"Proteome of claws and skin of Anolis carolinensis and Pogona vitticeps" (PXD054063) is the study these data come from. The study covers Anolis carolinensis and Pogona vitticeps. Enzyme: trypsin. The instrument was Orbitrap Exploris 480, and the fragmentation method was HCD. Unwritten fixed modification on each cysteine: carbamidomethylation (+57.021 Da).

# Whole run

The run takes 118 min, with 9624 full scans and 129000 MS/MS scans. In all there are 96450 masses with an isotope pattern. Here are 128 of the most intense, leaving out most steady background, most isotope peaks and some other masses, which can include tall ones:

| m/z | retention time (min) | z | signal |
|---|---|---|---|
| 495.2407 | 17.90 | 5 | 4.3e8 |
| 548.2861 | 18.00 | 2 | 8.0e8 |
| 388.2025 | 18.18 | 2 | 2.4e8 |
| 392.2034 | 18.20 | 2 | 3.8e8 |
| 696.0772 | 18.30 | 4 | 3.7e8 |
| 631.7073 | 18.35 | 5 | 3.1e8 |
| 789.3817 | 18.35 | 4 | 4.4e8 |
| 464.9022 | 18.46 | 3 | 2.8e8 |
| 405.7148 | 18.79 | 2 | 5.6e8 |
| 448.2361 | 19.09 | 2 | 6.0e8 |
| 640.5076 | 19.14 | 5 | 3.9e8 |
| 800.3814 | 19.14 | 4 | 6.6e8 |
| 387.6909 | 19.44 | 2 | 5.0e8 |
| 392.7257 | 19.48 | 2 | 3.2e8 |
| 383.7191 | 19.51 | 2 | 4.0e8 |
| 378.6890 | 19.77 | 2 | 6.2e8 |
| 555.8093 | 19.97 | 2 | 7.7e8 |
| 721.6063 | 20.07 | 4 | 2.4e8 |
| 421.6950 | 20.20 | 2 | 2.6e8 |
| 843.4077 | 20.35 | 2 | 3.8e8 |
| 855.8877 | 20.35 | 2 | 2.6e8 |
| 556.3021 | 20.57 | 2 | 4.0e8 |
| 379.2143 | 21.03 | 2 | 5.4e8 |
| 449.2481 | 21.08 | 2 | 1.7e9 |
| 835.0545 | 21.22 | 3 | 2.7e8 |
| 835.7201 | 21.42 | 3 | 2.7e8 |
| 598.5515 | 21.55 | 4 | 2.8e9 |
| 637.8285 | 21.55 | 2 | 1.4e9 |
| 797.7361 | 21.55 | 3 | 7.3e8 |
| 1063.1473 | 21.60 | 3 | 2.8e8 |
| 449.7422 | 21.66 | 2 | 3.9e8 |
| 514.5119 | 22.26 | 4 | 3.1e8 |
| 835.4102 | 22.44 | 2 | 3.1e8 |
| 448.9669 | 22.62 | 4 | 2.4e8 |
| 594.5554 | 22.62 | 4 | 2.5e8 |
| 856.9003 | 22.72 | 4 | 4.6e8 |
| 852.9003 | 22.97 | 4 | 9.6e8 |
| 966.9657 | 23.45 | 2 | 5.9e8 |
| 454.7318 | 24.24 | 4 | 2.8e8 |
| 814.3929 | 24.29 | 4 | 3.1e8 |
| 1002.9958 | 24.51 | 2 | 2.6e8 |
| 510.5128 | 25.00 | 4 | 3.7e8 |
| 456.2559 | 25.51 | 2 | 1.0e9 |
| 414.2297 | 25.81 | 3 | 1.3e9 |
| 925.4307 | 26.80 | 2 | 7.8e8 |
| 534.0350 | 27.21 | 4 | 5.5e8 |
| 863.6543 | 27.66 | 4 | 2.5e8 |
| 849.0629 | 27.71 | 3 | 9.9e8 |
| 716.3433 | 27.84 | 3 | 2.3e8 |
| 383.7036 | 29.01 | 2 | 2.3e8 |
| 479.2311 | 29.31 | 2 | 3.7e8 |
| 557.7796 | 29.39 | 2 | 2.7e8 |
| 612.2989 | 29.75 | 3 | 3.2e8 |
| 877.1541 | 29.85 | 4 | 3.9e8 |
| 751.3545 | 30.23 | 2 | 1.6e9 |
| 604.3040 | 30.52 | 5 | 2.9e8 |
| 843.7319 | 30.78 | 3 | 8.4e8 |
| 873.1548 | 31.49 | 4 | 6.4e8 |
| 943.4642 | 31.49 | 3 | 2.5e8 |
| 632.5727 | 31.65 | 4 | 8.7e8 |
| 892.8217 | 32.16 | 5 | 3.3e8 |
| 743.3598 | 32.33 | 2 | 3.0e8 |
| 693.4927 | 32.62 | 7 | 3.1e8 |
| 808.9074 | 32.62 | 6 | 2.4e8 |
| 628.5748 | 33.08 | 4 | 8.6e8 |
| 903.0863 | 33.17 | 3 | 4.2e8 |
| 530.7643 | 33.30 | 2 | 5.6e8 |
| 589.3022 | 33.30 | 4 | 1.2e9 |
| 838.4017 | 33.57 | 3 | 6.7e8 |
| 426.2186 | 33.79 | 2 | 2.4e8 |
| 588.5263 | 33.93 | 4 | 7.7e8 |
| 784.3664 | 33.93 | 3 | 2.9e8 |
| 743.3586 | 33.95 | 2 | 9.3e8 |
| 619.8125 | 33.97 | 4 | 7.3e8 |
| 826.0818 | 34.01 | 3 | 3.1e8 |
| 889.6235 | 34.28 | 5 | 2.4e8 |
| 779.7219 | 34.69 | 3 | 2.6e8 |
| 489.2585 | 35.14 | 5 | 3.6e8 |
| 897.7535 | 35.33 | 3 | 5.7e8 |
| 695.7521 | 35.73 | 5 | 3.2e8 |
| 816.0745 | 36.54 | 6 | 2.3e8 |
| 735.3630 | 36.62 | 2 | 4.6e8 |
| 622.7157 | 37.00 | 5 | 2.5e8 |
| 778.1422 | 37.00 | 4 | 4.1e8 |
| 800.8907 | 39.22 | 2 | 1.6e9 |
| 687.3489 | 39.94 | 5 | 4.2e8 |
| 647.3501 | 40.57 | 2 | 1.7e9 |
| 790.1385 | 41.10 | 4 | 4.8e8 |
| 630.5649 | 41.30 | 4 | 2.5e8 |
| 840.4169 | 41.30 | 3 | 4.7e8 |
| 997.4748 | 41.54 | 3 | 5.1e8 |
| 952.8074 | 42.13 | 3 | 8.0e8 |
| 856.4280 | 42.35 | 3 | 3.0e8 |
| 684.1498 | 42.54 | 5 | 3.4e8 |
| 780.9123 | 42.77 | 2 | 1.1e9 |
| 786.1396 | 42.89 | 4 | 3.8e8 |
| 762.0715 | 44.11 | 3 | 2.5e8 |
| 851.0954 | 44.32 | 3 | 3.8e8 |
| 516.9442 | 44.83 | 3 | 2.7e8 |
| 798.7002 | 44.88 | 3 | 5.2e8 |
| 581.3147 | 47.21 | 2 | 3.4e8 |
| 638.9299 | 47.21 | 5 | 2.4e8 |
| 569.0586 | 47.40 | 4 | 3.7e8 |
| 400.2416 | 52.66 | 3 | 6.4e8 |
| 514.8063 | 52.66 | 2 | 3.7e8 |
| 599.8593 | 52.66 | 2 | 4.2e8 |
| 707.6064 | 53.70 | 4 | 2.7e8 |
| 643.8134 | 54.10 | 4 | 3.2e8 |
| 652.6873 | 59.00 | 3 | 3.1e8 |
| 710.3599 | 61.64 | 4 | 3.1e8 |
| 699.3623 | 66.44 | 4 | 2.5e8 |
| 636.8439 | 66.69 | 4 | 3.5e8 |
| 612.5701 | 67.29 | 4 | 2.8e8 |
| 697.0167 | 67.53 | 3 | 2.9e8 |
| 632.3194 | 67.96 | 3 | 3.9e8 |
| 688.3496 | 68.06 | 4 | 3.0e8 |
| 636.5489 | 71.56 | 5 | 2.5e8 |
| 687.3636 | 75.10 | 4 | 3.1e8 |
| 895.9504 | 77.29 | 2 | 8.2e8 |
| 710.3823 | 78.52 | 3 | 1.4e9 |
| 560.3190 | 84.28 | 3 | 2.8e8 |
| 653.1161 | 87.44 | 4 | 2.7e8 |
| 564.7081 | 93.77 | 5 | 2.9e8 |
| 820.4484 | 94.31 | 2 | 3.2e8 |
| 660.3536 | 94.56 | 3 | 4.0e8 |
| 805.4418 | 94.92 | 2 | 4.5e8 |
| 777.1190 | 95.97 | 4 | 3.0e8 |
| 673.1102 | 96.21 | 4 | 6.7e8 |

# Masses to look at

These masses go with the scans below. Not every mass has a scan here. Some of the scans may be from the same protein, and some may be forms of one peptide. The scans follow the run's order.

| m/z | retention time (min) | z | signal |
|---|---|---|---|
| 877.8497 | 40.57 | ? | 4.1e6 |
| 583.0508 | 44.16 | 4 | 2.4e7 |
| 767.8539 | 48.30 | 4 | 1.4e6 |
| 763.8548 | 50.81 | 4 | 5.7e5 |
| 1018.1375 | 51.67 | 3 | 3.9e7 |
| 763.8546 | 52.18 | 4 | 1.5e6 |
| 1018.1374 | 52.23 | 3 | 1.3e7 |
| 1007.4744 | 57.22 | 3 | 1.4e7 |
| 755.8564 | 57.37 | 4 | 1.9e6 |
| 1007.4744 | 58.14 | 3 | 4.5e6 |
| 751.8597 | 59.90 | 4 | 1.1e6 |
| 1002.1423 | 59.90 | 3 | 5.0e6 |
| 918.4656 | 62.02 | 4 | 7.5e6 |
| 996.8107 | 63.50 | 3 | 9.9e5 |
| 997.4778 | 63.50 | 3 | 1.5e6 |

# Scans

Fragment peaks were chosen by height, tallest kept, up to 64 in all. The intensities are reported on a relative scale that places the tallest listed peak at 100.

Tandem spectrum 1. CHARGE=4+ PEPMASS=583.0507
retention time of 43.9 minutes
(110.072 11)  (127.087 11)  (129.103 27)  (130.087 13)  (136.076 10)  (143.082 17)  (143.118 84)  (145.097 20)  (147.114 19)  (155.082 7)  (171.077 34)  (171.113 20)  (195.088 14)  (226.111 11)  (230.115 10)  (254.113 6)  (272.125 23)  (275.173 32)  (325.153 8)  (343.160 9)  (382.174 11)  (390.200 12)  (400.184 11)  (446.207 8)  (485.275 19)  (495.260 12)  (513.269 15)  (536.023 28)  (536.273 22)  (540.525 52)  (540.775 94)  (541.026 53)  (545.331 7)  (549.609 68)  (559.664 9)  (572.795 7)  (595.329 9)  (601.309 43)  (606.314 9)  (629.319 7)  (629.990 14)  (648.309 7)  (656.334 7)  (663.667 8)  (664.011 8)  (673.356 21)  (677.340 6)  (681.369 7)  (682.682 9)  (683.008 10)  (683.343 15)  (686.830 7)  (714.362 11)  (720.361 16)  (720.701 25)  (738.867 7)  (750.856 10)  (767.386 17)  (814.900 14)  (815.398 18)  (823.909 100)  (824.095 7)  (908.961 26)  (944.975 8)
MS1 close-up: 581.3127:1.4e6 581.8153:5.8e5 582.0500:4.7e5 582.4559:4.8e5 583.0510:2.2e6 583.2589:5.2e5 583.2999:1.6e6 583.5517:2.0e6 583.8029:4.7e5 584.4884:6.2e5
Proposed peptide: GLP(ox)GTAGLP(ox)GM(ox)KGHRGFSGLDGAK (0.80)
From: Collagen alpha-1(I) chain isoform X1 (COL1A1, A0A6J0TM70), if the peptide is right
Peak identities: 823.91 [y16²⁺] | 540.78 [y22⁴⁺ M+1] | 143.12 [a2] | 549.61 [y16³⁺] | 541.03 [y22⁴⁺ M+2] | 540.53 [y22⁴⁺] | 601.31 [y12²⁺] | 171.08 [internal P(ox)G] | 275.17 [y3] | 129.10 [y1-H2O] | 908.96 [y18²⁺] | 720.70 [y22³⁺ M+1] | 272.13 [internal P(ox)GT] | 171.11 [b2] | 485.28 [y5-H2O] | 147.11 [y1] | 815.40 [y16-NH3²⁺] | 767.39 [y15²⁺] | 143.08 [internal P(ox)G-CO] | 720.36 [y22³⁺] | 513.27 [b6] | 814.90 [y16-H2O²⁺] | 629.99 [y19³⁺] | 195.09 [internal GH] | 130.09 [y1-NH3] | 390.20 [y4] | 495.26 [b6-H2O] | 400.18 [internal P(ox)GTAG] | 110.07 [imm(H)] | 230.12 [internal GTA] | 606.31 [y18³⁺] | 682.68 [y21³⁺] | 343.16 [internal P(ox)GTA] | 663.67 [y20³⁺] | 446.21 [internal P(ox)GM(ox)K] | 572.80 [y11²⁺] | 738.87 [y14²⁺] | 254.11 [internal P(ox)GT-H2O]

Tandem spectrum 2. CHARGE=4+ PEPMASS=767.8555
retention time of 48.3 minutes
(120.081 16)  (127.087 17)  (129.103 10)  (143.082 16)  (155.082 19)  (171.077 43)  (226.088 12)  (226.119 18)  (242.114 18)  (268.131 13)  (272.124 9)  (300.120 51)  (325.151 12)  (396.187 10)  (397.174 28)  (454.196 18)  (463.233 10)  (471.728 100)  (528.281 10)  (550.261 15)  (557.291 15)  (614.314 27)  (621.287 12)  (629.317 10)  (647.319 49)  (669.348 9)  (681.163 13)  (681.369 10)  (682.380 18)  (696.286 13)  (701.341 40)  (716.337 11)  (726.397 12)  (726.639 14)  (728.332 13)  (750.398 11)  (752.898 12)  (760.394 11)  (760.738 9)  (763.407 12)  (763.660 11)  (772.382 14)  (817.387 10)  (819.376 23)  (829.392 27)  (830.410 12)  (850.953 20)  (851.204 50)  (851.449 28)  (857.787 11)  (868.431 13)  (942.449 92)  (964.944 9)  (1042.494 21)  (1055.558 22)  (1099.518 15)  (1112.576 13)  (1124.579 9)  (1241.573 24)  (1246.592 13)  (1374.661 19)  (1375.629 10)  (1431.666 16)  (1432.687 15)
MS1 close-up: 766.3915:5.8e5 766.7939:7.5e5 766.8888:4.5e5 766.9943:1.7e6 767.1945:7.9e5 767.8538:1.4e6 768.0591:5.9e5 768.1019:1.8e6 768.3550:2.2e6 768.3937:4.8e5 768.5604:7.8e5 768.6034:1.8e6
Proposed peptide: GPP(ox)GPPGAP(ox)GPQGFQGPP(ox)GEP(ox)GEP(ox)GASGPMGPR (0.65)
From: Collagen alpha-1(I) chain isoform X1 (COL1A1, A0A6J0TM70), if the peptide is right
Peak identities: 471.73 [y10²⁺] | 942.45 [y10] | 300.12 [internal P(ox)GE] | 647.32 [b8] | 171.08 [internal P(ox)G] | 701.34 [y7] | 397.17 [internal PP(ox)GE] | 614.31 [y6] | 829.39 [y9] | 1241.57 [y13] | 819.38 [y17²⁺] | 1042.49 [b12] | 1374.66 [b15] | 155.08 [b2] | 226.12 [internal PQ] | 242.11 [internal GAP(ox)] | 127.09 [a2] | 120.08 [imm(F)] | 1431.67 [b16] | 143.08 [internal P(ox)G-CO] | 557.29 [y5] | 1099.52 [b13] | 772.38 [y8] | 268.13 [b3] | 1246.59 [b14] | 325.15 [b4] | 621.29 [y13²⁺] | 817.39 [b10] | 629.32 [b8-H2O] | 396.19 [internal P(ox)GPQ]

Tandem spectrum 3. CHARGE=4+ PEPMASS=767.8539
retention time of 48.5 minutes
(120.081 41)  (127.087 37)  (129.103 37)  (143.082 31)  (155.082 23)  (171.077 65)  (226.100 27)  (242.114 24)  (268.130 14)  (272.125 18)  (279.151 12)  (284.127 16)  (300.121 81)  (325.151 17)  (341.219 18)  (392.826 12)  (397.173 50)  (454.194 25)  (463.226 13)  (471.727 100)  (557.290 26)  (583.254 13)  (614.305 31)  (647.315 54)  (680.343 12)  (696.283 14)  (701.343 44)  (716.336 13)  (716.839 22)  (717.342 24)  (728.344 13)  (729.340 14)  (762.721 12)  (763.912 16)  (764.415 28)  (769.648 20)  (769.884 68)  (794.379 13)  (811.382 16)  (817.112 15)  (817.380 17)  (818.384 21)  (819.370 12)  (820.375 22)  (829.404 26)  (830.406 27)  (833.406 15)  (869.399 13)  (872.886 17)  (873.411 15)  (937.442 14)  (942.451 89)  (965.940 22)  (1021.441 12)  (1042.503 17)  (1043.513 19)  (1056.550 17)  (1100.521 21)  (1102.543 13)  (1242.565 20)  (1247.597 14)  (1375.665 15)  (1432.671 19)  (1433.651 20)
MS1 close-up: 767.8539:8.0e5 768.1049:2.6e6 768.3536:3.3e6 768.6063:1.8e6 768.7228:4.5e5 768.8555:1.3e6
Proposed peptide: GP(ox)PGPPGAP(ox)GPQGFQGPP(ox)GEP(ox)GEP(ox)GASGPMGPR (0.20) / GPP(ox)GPPGAP(ox)GPQGFQGP(ox)PGEP(ox)GEP(ox)GASGPMGPR (0.15)
Same sequence; the site is what is uncertain.
From: Collagen alpha-1(I) chain isoform X1 (COL1A1, A0A6J0TM70), if the peptide is right
Peak identities under the best match: 471.73 [y10²⁺] | 942.45 [y10] | 300.12 [internal P(ox)GE] | 171.08 [b2] | 647.32 [b8] | 397.17 [internal PP(ox)GE] | 701.34 [y7] | 120.08 [imm(F)] | 614.31 [y6] | 143.08 [a2] | 830.41 [y9 M+1] | 829.40 [y9] | 557.29 [y5] | 242.11 [internal GAP(ox)] | 1043.51 [b12 M+1] | 325.15 [b4] | 817.38 [b10] | 1042.50 [b12] | 811.38 [y9-H2O] | 268.13 [b3] | 819.37 [y17²⁺] | 279.15 [y5²⁺]

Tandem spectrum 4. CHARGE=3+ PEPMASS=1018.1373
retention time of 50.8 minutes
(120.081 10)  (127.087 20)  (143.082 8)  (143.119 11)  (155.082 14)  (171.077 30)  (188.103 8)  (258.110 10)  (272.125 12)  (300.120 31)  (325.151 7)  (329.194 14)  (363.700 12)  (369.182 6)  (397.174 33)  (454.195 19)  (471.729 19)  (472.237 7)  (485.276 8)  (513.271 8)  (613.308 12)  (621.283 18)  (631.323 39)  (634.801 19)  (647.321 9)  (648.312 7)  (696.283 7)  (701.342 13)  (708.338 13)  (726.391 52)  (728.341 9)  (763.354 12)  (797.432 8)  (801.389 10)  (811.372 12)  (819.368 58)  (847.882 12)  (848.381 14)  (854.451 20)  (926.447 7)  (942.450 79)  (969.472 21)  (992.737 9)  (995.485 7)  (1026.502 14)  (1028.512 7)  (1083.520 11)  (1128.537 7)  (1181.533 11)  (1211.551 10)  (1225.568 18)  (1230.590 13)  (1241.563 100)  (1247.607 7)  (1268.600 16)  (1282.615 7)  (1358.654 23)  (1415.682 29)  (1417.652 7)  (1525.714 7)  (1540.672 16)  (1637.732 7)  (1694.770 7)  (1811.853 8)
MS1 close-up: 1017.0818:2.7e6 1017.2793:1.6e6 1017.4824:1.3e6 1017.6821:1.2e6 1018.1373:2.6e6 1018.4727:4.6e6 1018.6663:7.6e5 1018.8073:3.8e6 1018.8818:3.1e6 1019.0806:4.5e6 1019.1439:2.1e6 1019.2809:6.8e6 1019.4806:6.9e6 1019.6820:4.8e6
Proposed peptide: GPPGPPGAP(ox)GPQGFQGPP(ox)GEP(ox)GEP(ox)GASGPMGPR (0.35)
From: Collagen alpha-1(I) chain isoform X1 (COL1A1, A0A6J0TM70), if the peptide is right
Peak identities: 1241.56 [y13] | 942.45 [y10] | 819.37 [y17²⁺] | 631.32 [b8] | 397.17 [internal PP(ox)GE] | 300.12 [internal P(ox)GE] | 171.08 [internal P(ox)G] | 1415.68 [b16] | 1358.65 [b15] | 127.09 [a2] | 471.73 [y10²⁺] | 621.28 [y13²⁺] | 1540.67 [y16] | 155.08 [b2] | 329.19 [y3] | 848.38 [y18²⁺ M+1] | 1026.50 [b12] | 701.34 [y7] | 1230.59 [b14] | 613.31 [b8-H2O] | 847.88 [y18²⁺] | 1083.52 [b13] | 801.39 [b10] | 1211.55 [y25²⁺] | 120.08 [imm(F)] | 1811.85 [b20] | 143.08 [internal P(ox)G-CO] | 1637.73 [y17] | 1694.77 [y18] | 325.15 [internal GPP(ox)G]

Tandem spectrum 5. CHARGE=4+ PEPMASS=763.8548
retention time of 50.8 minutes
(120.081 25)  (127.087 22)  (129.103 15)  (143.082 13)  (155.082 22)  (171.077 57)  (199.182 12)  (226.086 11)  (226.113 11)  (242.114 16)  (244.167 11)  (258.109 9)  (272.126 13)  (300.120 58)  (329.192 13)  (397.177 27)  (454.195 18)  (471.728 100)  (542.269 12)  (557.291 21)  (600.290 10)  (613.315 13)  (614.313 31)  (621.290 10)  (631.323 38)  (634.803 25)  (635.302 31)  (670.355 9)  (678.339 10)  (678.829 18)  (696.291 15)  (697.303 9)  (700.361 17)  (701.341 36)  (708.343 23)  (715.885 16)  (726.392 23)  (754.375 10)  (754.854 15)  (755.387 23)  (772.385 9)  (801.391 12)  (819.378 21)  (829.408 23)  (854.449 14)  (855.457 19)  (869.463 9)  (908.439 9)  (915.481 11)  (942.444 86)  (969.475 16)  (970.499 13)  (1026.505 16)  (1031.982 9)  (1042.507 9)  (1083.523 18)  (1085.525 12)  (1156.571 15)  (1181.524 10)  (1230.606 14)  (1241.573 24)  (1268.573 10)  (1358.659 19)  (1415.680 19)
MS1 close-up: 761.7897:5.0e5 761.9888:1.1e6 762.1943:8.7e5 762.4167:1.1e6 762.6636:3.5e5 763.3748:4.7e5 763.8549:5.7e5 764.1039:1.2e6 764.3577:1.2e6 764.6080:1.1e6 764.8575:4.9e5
Proposed peptide: GPPGPPGAP(ox)GPQGFQGPP(ox)GEP(ox)GEP(ox)GASGPMGPR (0.70)
From: Collagen alpha-1(I) chain isoform X1 (COL1A1, A0A6J0TM70), if the peptide is right
Peak identities: 471.73 [y10²⁺] | 942.44 [y10] | 300.12 [internal P(ox)GE] | 171.08 [internal P(ox)G] | 631.32 [b8] | 701.34 [y7] | 614.31 [y6] | 397.18 [internal PP(ox)GE] | 120.08 [imm(F)] | 1241.57 [y13] | 829.41 [y9] | 127.09 [a2] | 155.08 [b2] | 819.38 [y17²⁺] | 557.29 [y5] | 1415.68 [b16] | 1358.66 [b15] | 1083.52 [b13] | 1026.51 [b12] | 242.11 [internal GAP(ox)] | 1230.61 [b14] | 329.19 [y3] | 613.32 [b8-H2O] | 143.08 [internal P(ox)G-CO] | 801.39 [b10] | 542.27 [b7-H2O] | 621.29 [y13²⁺] | 754.38 [y8-H2O] | 772.39 [y8]

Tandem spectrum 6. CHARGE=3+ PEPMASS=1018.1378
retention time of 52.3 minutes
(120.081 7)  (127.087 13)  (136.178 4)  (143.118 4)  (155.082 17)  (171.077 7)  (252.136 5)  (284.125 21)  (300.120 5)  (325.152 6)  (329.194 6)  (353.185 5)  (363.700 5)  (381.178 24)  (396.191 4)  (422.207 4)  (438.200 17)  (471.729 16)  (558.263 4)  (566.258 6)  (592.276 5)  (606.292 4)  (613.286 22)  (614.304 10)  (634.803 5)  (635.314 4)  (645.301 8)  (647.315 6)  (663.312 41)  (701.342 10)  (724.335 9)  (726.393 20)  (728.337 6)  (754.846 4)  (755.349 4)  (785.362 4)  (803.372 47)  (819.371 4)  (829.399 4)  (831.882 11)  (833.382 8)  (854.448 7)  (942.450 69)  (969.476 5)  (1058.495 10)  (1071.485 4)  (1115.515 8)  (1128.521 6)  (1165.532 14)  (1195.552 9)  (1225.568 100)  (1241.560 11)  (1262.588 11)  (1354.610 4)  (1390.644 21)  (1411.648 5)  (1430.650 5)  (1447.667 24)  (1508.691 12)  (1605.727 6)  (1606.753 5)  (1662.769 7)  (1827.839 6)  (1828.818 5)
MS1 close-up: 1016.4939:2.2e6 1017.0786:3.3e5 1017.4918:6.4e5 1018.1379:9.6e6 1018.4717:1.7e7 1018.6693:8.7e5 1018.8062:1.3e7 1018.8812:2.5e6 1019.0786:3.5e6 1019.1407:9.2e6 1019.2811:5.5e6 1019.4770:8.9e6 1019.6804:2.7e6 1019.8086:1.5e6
Proposed peptide: GPP(ox)GPP(ox)GAP(ox)GPQGFQGPPGEPGEP(ox)GASGPMGPR (0.65) / GPP(ox)GP(ox)PGAP(ox)GPQGFQGPPGEPGEP(ox)GASGPMGPR (0.05)
Same sequence; the site is what is uncertain.
From: Collagen alpha-1(I) chain isoform X1 (COL1A1, A0A6J0TM70), if the peptide is right
Peak identities under the best match: 1225.57 [y13] | 942.45 [y10] | 803.37 [y17²⁺] | 663.31 [b8] | 1447.67 [b16] | 381.18 [internal P(ox)GPP(ox)] | 613.29 [y13²⁺] | 284.13 [internal PGE] | 1390.64 [b15] | 438.20 [internal P(ox)GPP(ox)G] | 155.08 [b2] | 471.73 [y10²⁺] | 127.09 [a2] | 1508.69 [y16] | 1262.59 [b14] | 831.88 [y18²⁺] | 614.30 [y6] | 1058.50 [b12] | 701.34 [y7] | 1195.55 [y25²⁺] | 1115.52 [b13] | 833.38 [b10] | 645.30 [b8-H2O] | 171.08 [internal P(ox)G] | 1662.77 [y18] | 120.08 [imm(F)] | 1128.52 [y12] | 1827.84 [b20] | 329.19 [y3] | 325.15 [b4] | 1605.73 [y17] | 1430.65 [b16-NH3] | 300.12 [internal GEP(ox)] | 592.28 [b7] | 252.14 [internal GPP] | 829.40 [y9] | 422.21 [b5] | 635.31 [a8] | 1354.61 [y14] | 396.19 [internal P(ox)GPQ] | 755.35 [y8-NH3] | 754.85 [y16²⁺] | 1071.49 [y11]

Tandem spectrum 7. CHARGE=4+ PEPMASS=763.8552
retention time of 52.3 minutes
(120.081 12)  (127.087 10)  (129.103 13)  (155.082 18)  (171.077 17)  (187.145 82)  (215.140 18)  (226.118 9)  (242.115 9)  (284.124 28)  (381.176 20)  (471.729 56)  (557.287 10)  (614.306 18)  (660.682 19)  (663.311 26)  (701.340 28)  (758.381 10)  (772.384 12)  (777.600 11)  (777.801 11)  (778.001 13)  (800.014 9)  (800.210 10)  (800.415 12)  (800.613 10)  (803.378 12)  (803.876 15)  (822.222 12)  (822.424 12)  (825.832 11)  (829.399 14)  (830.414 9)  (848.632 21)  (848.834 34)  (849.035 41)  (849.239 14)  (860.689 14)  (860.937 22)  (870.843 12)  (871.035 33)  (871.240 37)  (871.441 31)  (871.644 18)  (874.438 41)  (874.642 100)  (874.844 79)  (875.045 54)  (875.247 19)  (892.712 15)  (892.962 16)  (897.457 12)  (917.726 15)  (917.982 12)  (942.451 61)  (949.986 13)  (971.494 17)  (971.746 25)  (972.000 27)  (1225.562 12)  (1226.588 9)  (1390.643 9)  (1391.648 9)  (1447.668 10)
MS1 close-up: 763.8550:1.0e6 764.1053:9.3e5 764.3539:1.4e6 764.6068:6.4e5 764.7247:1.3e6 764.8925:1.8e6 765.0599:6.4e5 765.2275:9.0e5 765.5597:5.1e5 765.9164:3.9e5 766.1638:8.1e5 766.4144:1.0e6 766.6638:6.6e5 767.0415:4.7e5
Proposed peptide: GPP(ox)GPP(ox)GAP(ox)GPQGFQGPPGEPGEP(ox)GASGPMGPR (0.30)
From: Collagen alpha-1(I) chain isoform X1 (COL1A1, A0A6J0TM70), if the peptide is right
Peak identities: 942.45 [y10] | 471.73 [y10²⁺] | 701.34 [y7] | 284.12 [internal PGE] | 663.31 [b8] | 381.18 [internal P(ox)GPP(ox)] | 155.08 [b2] | 614.31 [y6] | 803.88 [y17²⁺ M+1] | 829.40 [y9] | 803.38 [y17²⁺] | 1225.56 [y13] | 772.38 [y8] | 120.08 [imm(F)] | 127.09 [a2] | 1447.67 [b16] | 557.29 [y5] | 1391.65 [b15 M+1] | 242.12 [internal P(ox)GA] | 1390.64 [b15]

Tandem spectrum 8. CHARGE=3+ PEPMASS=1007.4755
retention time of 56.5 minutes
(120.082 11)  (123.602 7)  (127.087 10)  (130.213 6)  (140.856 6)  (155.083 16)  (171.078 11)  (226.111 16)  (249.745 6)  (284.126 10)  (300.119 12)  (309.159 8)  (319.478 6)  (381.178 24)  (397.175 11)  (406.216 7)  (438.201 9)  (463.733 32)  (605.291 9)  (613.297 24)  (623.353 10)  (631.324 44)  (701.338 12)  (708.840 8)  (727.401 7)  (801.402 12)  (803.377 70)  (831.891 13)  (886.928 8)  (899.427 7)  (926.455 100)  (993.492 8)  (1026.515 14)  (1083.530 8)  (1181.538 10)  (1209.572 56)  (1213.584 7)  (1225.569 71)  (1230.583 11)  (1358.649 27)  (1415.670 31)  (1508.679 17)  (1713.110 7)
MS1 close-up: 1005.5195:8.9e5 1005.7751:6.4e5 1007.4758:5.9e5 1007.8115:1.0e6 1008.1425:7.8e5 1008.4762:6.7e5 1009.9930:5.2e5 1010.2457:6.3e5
Proposed peptide: GPPGPPGAP(ox)GPQGFQGPPGEP(ox)GEPGASGPMGPR (0.20) / GPPGPPGAP(ox)GPQGFQGPP(ox)GEPGEPGASGPMGPR (0.20)
Same sequence; the site is what is uncertain.
From: Collagen alpha-1(I) chain isoform X1 (COL1A1, A0A6J0TM70), if the peptide is right
Peak identities under the best match: 926.46 [y10] | 1225.57 [y13] | 803.38 [y17²⁺] | 631.32 [b8] | 463.73 [y10²⁺] | 1415.67 [b16] | 1358.65 [b15] | 613.30 [y13²⁺] | 381.18 [internal PPGE] | 1508.68 [y16] | 155.08 [b2] | 1026.52 [b12] | 831.89 [y18²⁺] | 801.40 [b10] | 300.12 [internal GEP(ox)] | 701.34 [y7] | 120.08 [imm(F)] | 397.18 [internal PGEP(ox)] | 171.08 [internal P(ox)G] | 1230.58 [b14] | 284.13 [internal PGE] | 127.09 [a2] | 886.93 [y19-H2O²⁺] | 1083.53 [b13] | 309.16 [b4] | 406.22 [b5] | 1213.58 [b14-NH3]

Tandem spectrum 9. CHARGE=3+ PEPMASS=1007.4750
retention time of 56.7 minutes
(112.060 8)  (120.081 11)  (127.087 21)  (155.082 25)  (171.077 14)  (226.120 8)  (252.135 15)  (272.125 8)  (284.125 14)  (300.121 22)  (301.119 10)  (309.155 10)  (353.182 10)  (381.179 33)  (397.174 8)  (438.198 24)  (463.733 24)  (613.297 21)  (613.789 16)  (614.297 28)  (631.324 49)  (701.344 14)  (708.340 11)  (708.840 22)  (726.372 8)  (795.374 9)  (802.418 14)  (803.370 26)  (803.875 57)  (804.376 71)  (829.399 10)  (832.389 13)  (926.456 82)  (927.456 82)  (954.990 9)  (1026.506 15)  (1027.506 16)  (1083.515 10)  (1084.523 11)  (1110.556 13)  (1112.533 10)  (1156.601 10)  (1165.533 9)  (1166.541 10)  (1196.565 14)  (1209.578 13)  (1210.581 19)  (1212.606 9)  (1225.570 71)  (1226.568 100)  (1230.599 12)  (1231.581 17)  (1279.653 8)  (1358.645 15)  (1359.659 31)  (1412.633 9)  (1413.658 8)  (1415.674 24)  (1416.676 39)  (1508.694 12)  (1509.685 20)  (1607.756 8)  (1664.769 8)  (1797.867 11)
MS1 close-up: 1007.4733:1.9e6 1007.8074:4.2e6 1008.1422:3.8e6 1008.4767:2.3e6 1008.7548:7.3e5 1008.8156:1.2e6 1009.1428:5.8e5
Proposed peptide: GPPGPPGAP(ox)GPQGFQGPPGEP(ox)GEPGASGPMGPR (0.65)
From: Collagen alpha-1(I) chain isoform X1 (COL1A1, A0A6J0TM70), if the peptide is right
Peak identities: 1226.57 [y13 M+1] | 927.46 [y10 M+1] | 926.46 [y10] | 1225.57 [y13] | 631.32 [b8] | 1416.68 [b16 M+1] | 381.18 [internal PPGE] | 803.37 [y17²⁺] | 155.08 [b2] | 1415.67 [b16] | 463.73 [y10²⁺] | 300.12 [internal GEP(ox)] | 127.09 [a2] | 1509.69 [y16 M+1] | 1027.51 [b12 M+1] | 1358.65 [b15] | 1026.51 [b12] | 252.14 [b3] | 284.13 [internal PGE] | 701.34 [y7] | 1230.60 [b14] | 1508.69 [y16] | 1084.52 [b13 M+1] | 120.08 [imm(F)] | 1112.53 [y12] | 309.16 [b4] | 1083.52 [b13] | 829.40 [y9] | 397.17 [internal PGEP(ox)] | 226.12 [internal PGA]

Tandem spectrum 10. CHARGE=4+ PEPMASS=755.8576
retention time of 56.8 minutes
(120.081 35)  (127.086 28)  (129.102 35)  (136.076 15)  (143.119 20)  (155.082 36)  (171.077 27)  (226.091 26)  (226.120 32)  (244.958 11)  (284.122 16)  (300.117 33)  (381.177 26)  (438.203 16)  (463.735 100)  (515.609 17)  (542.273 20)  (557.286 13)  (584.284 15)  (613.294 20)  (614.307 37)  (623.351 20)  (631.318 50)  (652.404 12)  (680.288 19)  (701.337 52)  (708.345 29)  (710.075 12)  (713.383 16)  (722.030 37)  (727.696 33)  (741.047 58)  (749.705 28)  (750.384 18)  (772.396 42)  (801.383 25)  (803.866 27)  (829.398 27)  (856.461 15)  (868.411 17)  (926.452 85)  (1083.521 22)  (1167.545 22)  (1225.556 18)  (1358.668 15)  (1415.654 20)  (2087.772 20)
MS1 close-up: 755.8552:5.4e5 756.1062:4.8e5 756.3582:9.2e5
Proposed peptide: GPPGPPGAP(ox)GPQGFQGPPGEP(ox)GEPGASGPMGPR (0.35)
From: Collagen alpha-1(I) chain isoform X1 (COL1A1, A0A6J0TM70), if the peptide is right
Peak identities: 463.74 [y10²⁺] | 926.45 [y10] | 701.34 [y7] | 631.32 [b8] | 614.31 [y6] | 155.08 [b2] | 120.08 [imm(F)] | 300.12 [internal GEP(ox)] | 226.12 [internal PQ] | 127.09 [a2] | 829.40 [y9] | 171.08 [internal P(ox)G] | 381.18 [internal PPGE] | 801.38 [b10] | 1083.52 [b13] | 613.29 [y13²⁺] | 542.27 [b7-H2O] | 1415.65 [b16] | 1225.56 [y13] | 284.12 [internal PGE] | 1358.67 [b15] | 557.29 [y5]

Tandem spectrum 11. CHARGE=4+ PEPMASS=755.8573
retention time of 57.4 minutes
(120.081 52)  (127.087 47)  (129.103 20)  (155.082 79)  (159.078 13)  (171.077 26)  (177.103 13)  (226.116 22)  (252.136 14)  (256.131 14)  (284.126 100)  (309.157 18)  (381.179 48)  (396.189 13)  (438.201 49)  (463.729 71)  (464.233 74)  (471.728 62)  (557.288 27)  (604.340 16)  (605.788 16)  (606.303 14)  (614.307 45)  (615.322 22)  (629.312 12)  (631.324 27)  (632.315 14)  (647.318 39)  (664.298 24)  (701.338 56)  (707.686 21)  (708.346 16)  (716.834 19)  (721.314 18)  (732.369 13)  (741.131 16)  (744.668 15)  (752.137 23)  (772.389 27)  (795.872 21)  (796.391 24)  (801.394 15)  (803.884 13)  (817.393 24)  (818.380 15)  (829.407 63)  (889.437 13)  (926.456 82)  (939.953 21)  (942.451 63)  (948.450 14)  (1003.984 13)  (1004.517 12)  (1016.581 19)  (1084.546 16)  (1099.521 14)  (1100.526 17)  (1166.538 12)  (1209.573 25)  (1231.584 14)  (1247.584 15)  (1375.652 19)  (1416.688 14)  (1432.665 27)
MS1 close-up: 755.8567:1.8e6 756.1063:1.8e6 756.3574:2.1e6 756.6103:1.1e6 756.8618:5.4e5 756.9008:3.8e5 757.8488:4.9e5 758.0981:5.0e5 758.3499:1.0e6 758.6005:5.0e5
Proposed peptide: GPPGPP(ox)GAPGPQGFQGPP(ox)GEPGEPGASGPMGPR (0.15) / GPPGPP(ox)GAP(ox)GPQGFQGPPGEPGEPGASGPMGPR (0.10)
Same sequence; the site is what is uncertain.
From: Collagen alpha-1(I) chain isoform X1 (COL1A1, A0A6J0TM70), if the peptide is right
Peak identities under the best match: 284.13 [internal GEP] | 926.46 [y10] | 155.08 [b2] | 464.23 [y10²⁺ M+1] | 463.73 [y10²⁺] | 829.41 [y9] | 701.34 [y7] | 120.08 [imm(F)] | 438.20 [internal PGEPG] | 381.18 [internal PGEP] | 127.09 [a2] | 614.31 [y6] | 647.32 [b8] | 557.29 [y5] | 1209.57 [y13] | 309.16 [b4] | 801.39 [b10] | 252.14 [b3] | 396.19 [internal QGPP(ox)] | 629.31 [b8-H2O]

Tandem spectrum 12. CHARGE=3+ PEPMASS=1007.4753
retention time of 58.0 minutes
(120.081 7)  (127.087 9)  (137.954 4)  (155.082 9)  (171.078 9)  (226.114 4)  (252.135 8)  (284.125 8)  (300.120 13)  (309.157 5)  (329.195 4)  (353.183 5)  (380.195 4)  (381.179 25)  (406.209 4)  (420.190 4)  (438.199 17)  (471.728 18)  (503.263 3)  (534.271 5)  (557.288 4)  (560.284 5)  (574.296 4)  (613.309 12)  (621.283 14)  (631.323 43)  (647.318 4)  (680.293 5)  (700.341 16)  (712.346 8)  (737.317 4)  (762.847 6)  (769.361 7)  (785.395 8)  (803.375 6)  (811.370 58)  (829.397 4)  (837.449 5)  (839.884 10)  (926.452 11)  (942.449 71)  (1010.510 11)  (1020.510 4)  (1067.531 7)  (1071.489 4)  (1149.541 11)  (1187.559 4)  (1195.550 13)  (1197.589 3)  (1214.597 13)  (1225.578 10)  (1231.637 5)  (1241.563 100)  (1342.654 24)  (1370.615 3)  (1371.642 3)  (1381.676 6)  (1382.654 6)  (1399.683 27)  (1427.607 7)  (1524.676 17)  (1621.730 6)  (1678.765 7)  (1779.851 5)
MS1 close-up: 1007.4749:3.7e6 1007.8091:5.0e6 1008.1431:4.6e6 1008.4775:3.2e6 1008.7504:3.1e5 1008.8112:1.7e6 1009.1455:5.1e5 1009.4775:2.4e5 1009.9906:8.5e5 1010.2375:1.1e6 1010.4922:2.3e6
Proposed peptide: GPPGPPGAPGPQGFQGPPGEP(ox)GEP(ox)GASGPMGPR (0.70)
From: Collagen alpha-1(I) chain isoform X1 (COL1A1, A0A6J0TM70), if the peptide is right
Peak identities: 1241.56 [y13] | 942.45 [y10] | 811.37 [y17²⁺] | 631.32 [b8] | 1399.68 [b16] | 381.18 [internal PPGE] | 1342.65 [b15] | 471.73 [y10²⁺] | 1524.68 [y16] | 621.28 [y13²⁺] | 300.12 [internal GEP(ox)] | 1195.55 [y25²⁺] | 1214.60 [b14] | 613.31 [b8-H2O] | 1010.51 [b12] | 839.88 [y18²⁺] | 127.09 [a2] | 171.08 [internal P(ox)G] | 155.08 [b2] | 284.13 [internal PGE] | 252.14 [b3] | 785.40 [b10] | 1067.53 [b13] | 120.08 [imm(F)] | 1678.77 [y18] | 762.85 [y16²⁺] | 1621.73 [y17] | 1382.65 [b16-NH3] | 1381.68 [b16-H2O] | 1779.85 [b20] | 309.16 [b4] | 560.28 [b7] | 557.29 [y5] | 380.20 [internal PGPQ] | 406.21 [b5] | 1071.49 [y11] | 829.40 [y9] | 329.20 [y3] | 1370.62 [y14] | 503.26 [b6]

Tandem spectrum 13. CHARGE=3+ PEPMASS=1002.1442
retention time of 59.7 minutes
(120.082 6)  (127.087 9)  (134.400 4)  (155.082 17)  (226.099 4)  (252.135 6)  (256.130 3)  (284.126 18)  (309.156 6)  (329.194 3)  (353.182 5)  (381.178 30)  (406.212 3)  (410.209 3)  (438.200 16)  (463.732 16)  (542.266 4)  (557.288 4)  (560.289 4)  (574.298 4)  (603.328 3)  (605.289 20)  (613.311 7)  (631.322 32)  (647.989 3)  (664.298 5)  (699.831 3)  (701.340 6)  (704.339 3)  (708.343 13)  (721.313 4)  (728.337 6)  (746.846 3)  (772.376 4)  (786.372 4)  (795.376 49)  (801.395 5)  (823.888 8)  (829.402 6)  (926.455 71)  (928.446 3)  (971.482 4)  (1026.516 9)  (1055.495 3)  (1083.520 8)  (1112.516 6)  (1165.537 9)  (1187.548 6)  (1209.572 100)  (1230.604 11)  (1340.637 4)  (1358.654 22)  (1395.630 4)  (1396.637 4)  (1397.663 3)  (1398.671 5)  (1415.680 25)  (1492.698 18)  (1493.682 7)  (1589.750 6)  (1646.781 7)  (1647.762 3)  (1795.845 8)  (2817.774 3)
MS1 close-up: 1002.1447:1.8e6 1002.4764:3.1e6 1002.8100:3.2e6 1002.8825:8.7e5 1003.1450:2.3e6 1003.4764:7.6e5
Proposed peptide: GPPGPPGAP(ox)GPQGFQGPPGEPGEPGASGPMGPR (0.70)
From: Collagen alpha-1(I) chain isoform X1 (COL1A1, A0A6J0TM70), if the peptide is right
Peak identities: 1209.57 [y13] | 926.46 [y10] | 795.38 [y17²⁺] | 631.32 [b8] | 381.18 [internal PPGE] | 1415.68 [b16] | 1358.65 [b15] | 605.29 [y13²⁺] | 284.13 [internal PGE] | 1492.70 [y16] | 155.08 [b2] | 463.73 [y10²⁺] | 438.20 [internal PGEPG] | 1230.60 [b14] | 127.09 [a2] | 1026.52 [b12] | 1083.52 [b13] | 1795.85 [b20] | 823.89 [y18²⁺] | 613.31 [b8-H2O] | 1646.78 [y18] | 701.34 [y7] | 1112.52 [y12] | 1187.55 [y25²⁺] | 829.40 [y9] | 252.14 [b3] | 309.16 [b4] | 120.08 [imm(F)] | 1589.75 [y17] | 1398.67 [b16-NH3] | 801.40 [b10] | 1396.64 [y15 M+1] | 772.38 [y8] | 786.37 [y17-H2O²⁺] | 560.29 [b7] | 557.29 [y5] | 1340.64 [b15-H2O] | 542.27 [b7-H2O] | 1395.63 [y15] | 1397.66 [b16-H2O] | 1055.50 [y11] | 406.21 [b5] | 746.85 [y16²⁺] | 603.33 [a8] | 329.19 [y3]

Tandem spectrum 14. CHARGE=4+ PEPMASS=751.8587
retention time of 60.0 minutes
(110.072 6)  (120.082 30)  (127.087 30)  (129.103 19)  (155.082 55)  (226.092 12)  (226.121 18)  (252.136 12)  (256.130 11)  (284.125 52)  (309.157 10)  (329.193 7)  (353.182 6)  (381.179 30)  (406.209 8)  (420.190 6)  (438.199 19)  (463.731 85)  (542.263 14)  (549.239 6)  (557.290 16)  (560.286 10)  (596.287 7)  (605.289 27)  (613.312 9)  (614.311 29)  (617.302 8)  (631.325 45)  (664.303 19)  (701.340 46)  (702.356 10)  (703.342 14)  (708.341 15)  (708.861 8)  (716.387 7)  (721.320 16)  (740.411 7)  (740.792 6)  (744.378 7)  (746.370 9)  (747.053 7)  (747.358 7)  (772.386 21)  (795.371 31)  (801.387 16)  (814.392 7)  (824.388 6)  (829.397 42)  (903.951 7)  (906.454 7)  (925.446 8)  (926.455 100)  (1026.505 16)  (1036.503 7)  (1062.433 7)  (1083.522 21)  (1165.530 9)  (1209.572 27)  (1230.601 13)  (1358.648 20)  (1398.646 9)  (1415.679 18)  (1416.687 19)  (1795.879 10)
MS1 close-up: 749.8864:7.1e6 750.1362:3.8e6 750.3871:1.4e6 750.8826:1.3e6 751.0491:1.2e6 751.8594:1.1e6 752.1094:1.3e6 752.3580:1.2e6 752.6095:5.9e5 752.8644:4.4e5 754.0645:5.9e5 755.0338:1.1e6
Proposed peptide: GPPGPPGAP(ox)GPQGFQGPPGEPGEPGASGPMGPR (0.85)
From: Collagen alpha-1(I) chain isoform X1 (COL1A1, A0A6J0TM70)
Peak identities: 926.46 [y10] | 463.73 [y10²⁺] | 155.08 [b2] | 284.13 [internal PGE] | 701.34 [y7] | 631.33 [b8] | 829.40 [y9] | 795.37 [y17²⁺] | 381.18 [internal PPGE] | 120.08 [imm(F)] | 127.09 [a2] | 614.31 [y6] | 605.29 [y13²⁺] | 1209.57 [y13] | 1083.52 [b13] | 772.39 [y8] | 1358.65 [b15] | 438.20 [internal PGEPG] | 1416.69 [y31-H2O²⁺] | 1415.68 [b16] | 226.12 [internal PQ] | 801.39 [b10] | 1026.51 [b12] | 557.29 [y5] | 1230.60 [b14] | 252.14 [b3] | 309.16 [b4] | 560.29 [b7] | 1398.65 [b16-NH3] | 613.31 [b8-H2O] | 406.21 [b5] | 596.29 [y13-H2O²⁺] | 744.38 [b9] | 747.36 [precursor-H2O⁴⁺] | 329.19 [y3]

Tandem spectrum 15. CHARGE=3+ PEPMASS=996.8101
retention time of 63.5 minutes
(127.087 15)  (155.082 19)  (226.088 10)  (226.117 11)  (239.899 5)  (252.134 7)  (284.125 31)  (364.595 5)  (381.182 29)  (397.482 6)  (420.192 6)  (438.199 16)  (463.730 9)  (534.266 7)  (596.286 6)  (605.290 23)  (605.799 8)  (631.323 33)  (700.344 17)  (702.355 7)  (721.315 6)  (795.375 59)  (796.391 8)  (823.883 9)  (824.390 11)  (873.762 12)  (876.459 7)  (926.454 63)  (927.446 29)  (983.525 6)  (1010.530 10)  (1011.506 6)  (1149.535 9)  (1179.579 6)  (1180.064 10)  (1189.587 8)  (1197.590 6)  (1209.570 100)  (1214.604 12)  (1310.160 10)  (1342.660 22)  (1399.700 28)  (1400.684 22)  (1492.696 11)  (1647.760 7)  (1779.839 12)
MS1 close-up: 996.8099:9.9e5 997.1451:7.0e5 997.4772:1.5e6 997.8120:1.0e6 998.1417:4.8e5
Against scan 14, this peptide measures about 16.00 Da lighter. The peaks in common include that scan's b2, b3, b8, y10, y10²⁺, y13, y13²⁺ and y17²⁺. Shifted by that mass: that scan's b14 to 1214.60, b15 to 1342.66, b16 to 1399.70.
Proposed peptide: GPPGPPGAPGPQGFQGPPGEPGEPGASGPMGPR (0.90)
From: Collagen alpha-1(I) chain isoform X1 (COL1A1, A0A6J0TM70)
Peak identities: 1209.57 [y13] | 926.45 [y10] | 795.38 [y17²⁺] | 631.32 [b8] | 284.13 [internal PGE] | 1399.70 [b16] | 605.29 [y13²⁺] | 1342.66 [b15] | 155.08 [b2] | 438.20 [internal PGEPG] | 127.09 [a2] | 1779.84 [b20] | 1214.60 [b14] | 824.39 [y18²⁺ M+1] | 1492.70 [y16] | 463.73 [y10²⁺] | 823.88 [y18²⁺] | 252.13 [b3] | 596.29 [y13-H2O²⁺] | 1197.59 [b14-NH3]

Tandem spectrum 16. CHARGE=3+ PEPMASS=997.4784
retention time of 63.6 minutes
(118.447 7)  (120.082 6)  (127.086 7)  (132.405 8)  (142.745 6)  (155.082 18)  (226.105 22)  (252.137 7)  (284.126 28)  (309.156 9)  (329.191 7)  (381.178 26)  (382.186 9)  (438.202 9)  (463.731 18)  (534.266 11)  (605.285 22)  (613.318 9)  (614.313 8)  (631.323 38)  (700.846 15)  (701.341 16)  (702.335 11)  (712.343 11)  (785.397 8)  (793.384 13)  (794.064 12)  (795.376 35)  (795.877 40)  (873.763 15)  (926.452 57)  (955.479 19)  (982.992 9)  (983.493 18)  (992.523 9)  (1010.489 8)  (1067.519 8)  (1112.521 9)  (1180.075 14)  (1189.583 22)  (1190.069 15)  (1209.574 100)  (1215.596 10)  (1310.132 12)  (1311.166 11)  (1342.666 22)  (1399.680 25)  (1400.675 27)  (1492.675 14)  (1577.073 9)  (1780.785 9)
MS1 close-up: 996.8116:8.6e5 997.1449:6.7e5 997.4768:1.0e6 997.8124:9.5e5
Proposed peptide: GPPGPPGAPGPQGFQGPPGEPGEPGASGPMGPR with an M+2 precursor (0.98)
From: Collagen alpha-1(I) chain isoform X1 (COL1A1, A0A6J0TM70)
Peak identities: 1209.57 [y13] | 926.45 [y10] | 795.88 [y17²⁺ M+1] | 631.32 [b8] | 795.38 [y17²⁺] | 284.13 [internal PGE] | 1400.68 [b16 M+1] | 381.18 [internal PPGE] | 1399.68 [b16] | 1342.67 [b15] | 605.29 [y13²⁺] | 155.08 [b2] | 463.73 [y10²⁺] | 701.34 [y7] | 1492.68 [y16] | 1112.52 [y12] | 309.16 [b4] | 438.20 [internal PGEPG] | 613.32 [b8-H2O] | 785.40 [b10] | 614.31 [y6] | 1067.52 [b13] | 252.14 [b3] | 127.09 [a2] | 329.19 [y3] | 120.08 [imm(F)]

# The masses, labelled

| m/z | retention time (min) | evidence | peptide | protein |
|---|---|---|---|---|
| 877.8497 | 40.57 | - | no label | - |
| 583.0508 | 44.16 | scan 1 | GLP(ox)GTAGLP(ox)GM(ox)KGHRGFSGLDGAK (uncertain) | COL1A1, if the peptide is right |
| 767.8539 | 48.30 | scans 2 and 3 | GPP(ox)GPPGAP(ox)GPQGFQGPP(ox)GEP(ox)GEP(ox)GASGPMGPR (uncertain) | COL1A1, if the peptide is right |
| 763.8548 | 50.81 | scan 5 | GPPGPPGAP(ox)GPQGFQGPP(ox)GEP(ox)GEP(ox)GASGPMGPR (uncertain) | COL1A1, if the peptide is right |
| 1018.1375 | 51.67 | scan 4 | GPPGPPGAP(ox)GPQGFQGPP(ox)GEP(ox)GEP(ox)GASGPMGPR (only a guess) | COL1A1, if the peptide is right |
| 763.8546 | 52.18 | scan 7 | GPP(ox)GPP(ox)GAP(ox)GPQGFQGPPGEPGEP(ox)GASGPMGPR (only a guess) | COL1A1, if the peptide is right |
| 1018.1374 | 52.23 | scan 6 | GPP(ox)GPP(ox)GAP(ox)GPQGFQGPPGEPGEP(ox)GASGPMGPR (uncertain) | COL1A1, if the peptide is right |
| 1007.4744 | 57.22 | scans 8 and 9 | GPPGPPGAP(ox)GPQGFQGPPGEP(ox)GEPGASGPMGPR (uncertain) | COL1A1, if the peptide is right |
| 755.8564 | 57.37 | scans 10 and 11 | GPPGPPGAP(ox)GPQGFQGPPGEP(ox)GEPGASGPMGPR (only a guess) | COL1A1, if the peptide is right |
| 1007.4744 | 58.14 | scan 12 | GPPGPPGAPGPQGFQGPPGEP(ox)GEP(ox)GASGPMGPR (uncertain) | COL1A1, if the peptide is right |
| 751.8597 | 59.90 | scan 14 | GPPGPPGAP(ox)GPQGFQGPPGEPGEPGASGPMGPR | COL1A1 |
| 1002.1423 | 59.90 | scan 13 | GPPGPPGAP(ox)GPQGFQGPPGEPGEPGASGPMGPR (uncertain) | COL1A1, if the peptide is right |
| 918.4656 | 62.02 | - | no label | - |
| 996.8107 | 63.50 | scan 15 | GPPGPPGAPGPQGFQGPPGEPGEPGASGPMGPR | COL1A1 |
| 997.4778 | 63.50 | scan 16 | GPPGPPGAPGPQGFQGPPGEPGEPGASGPMGPR with an M+2 precursor | COL1A1 |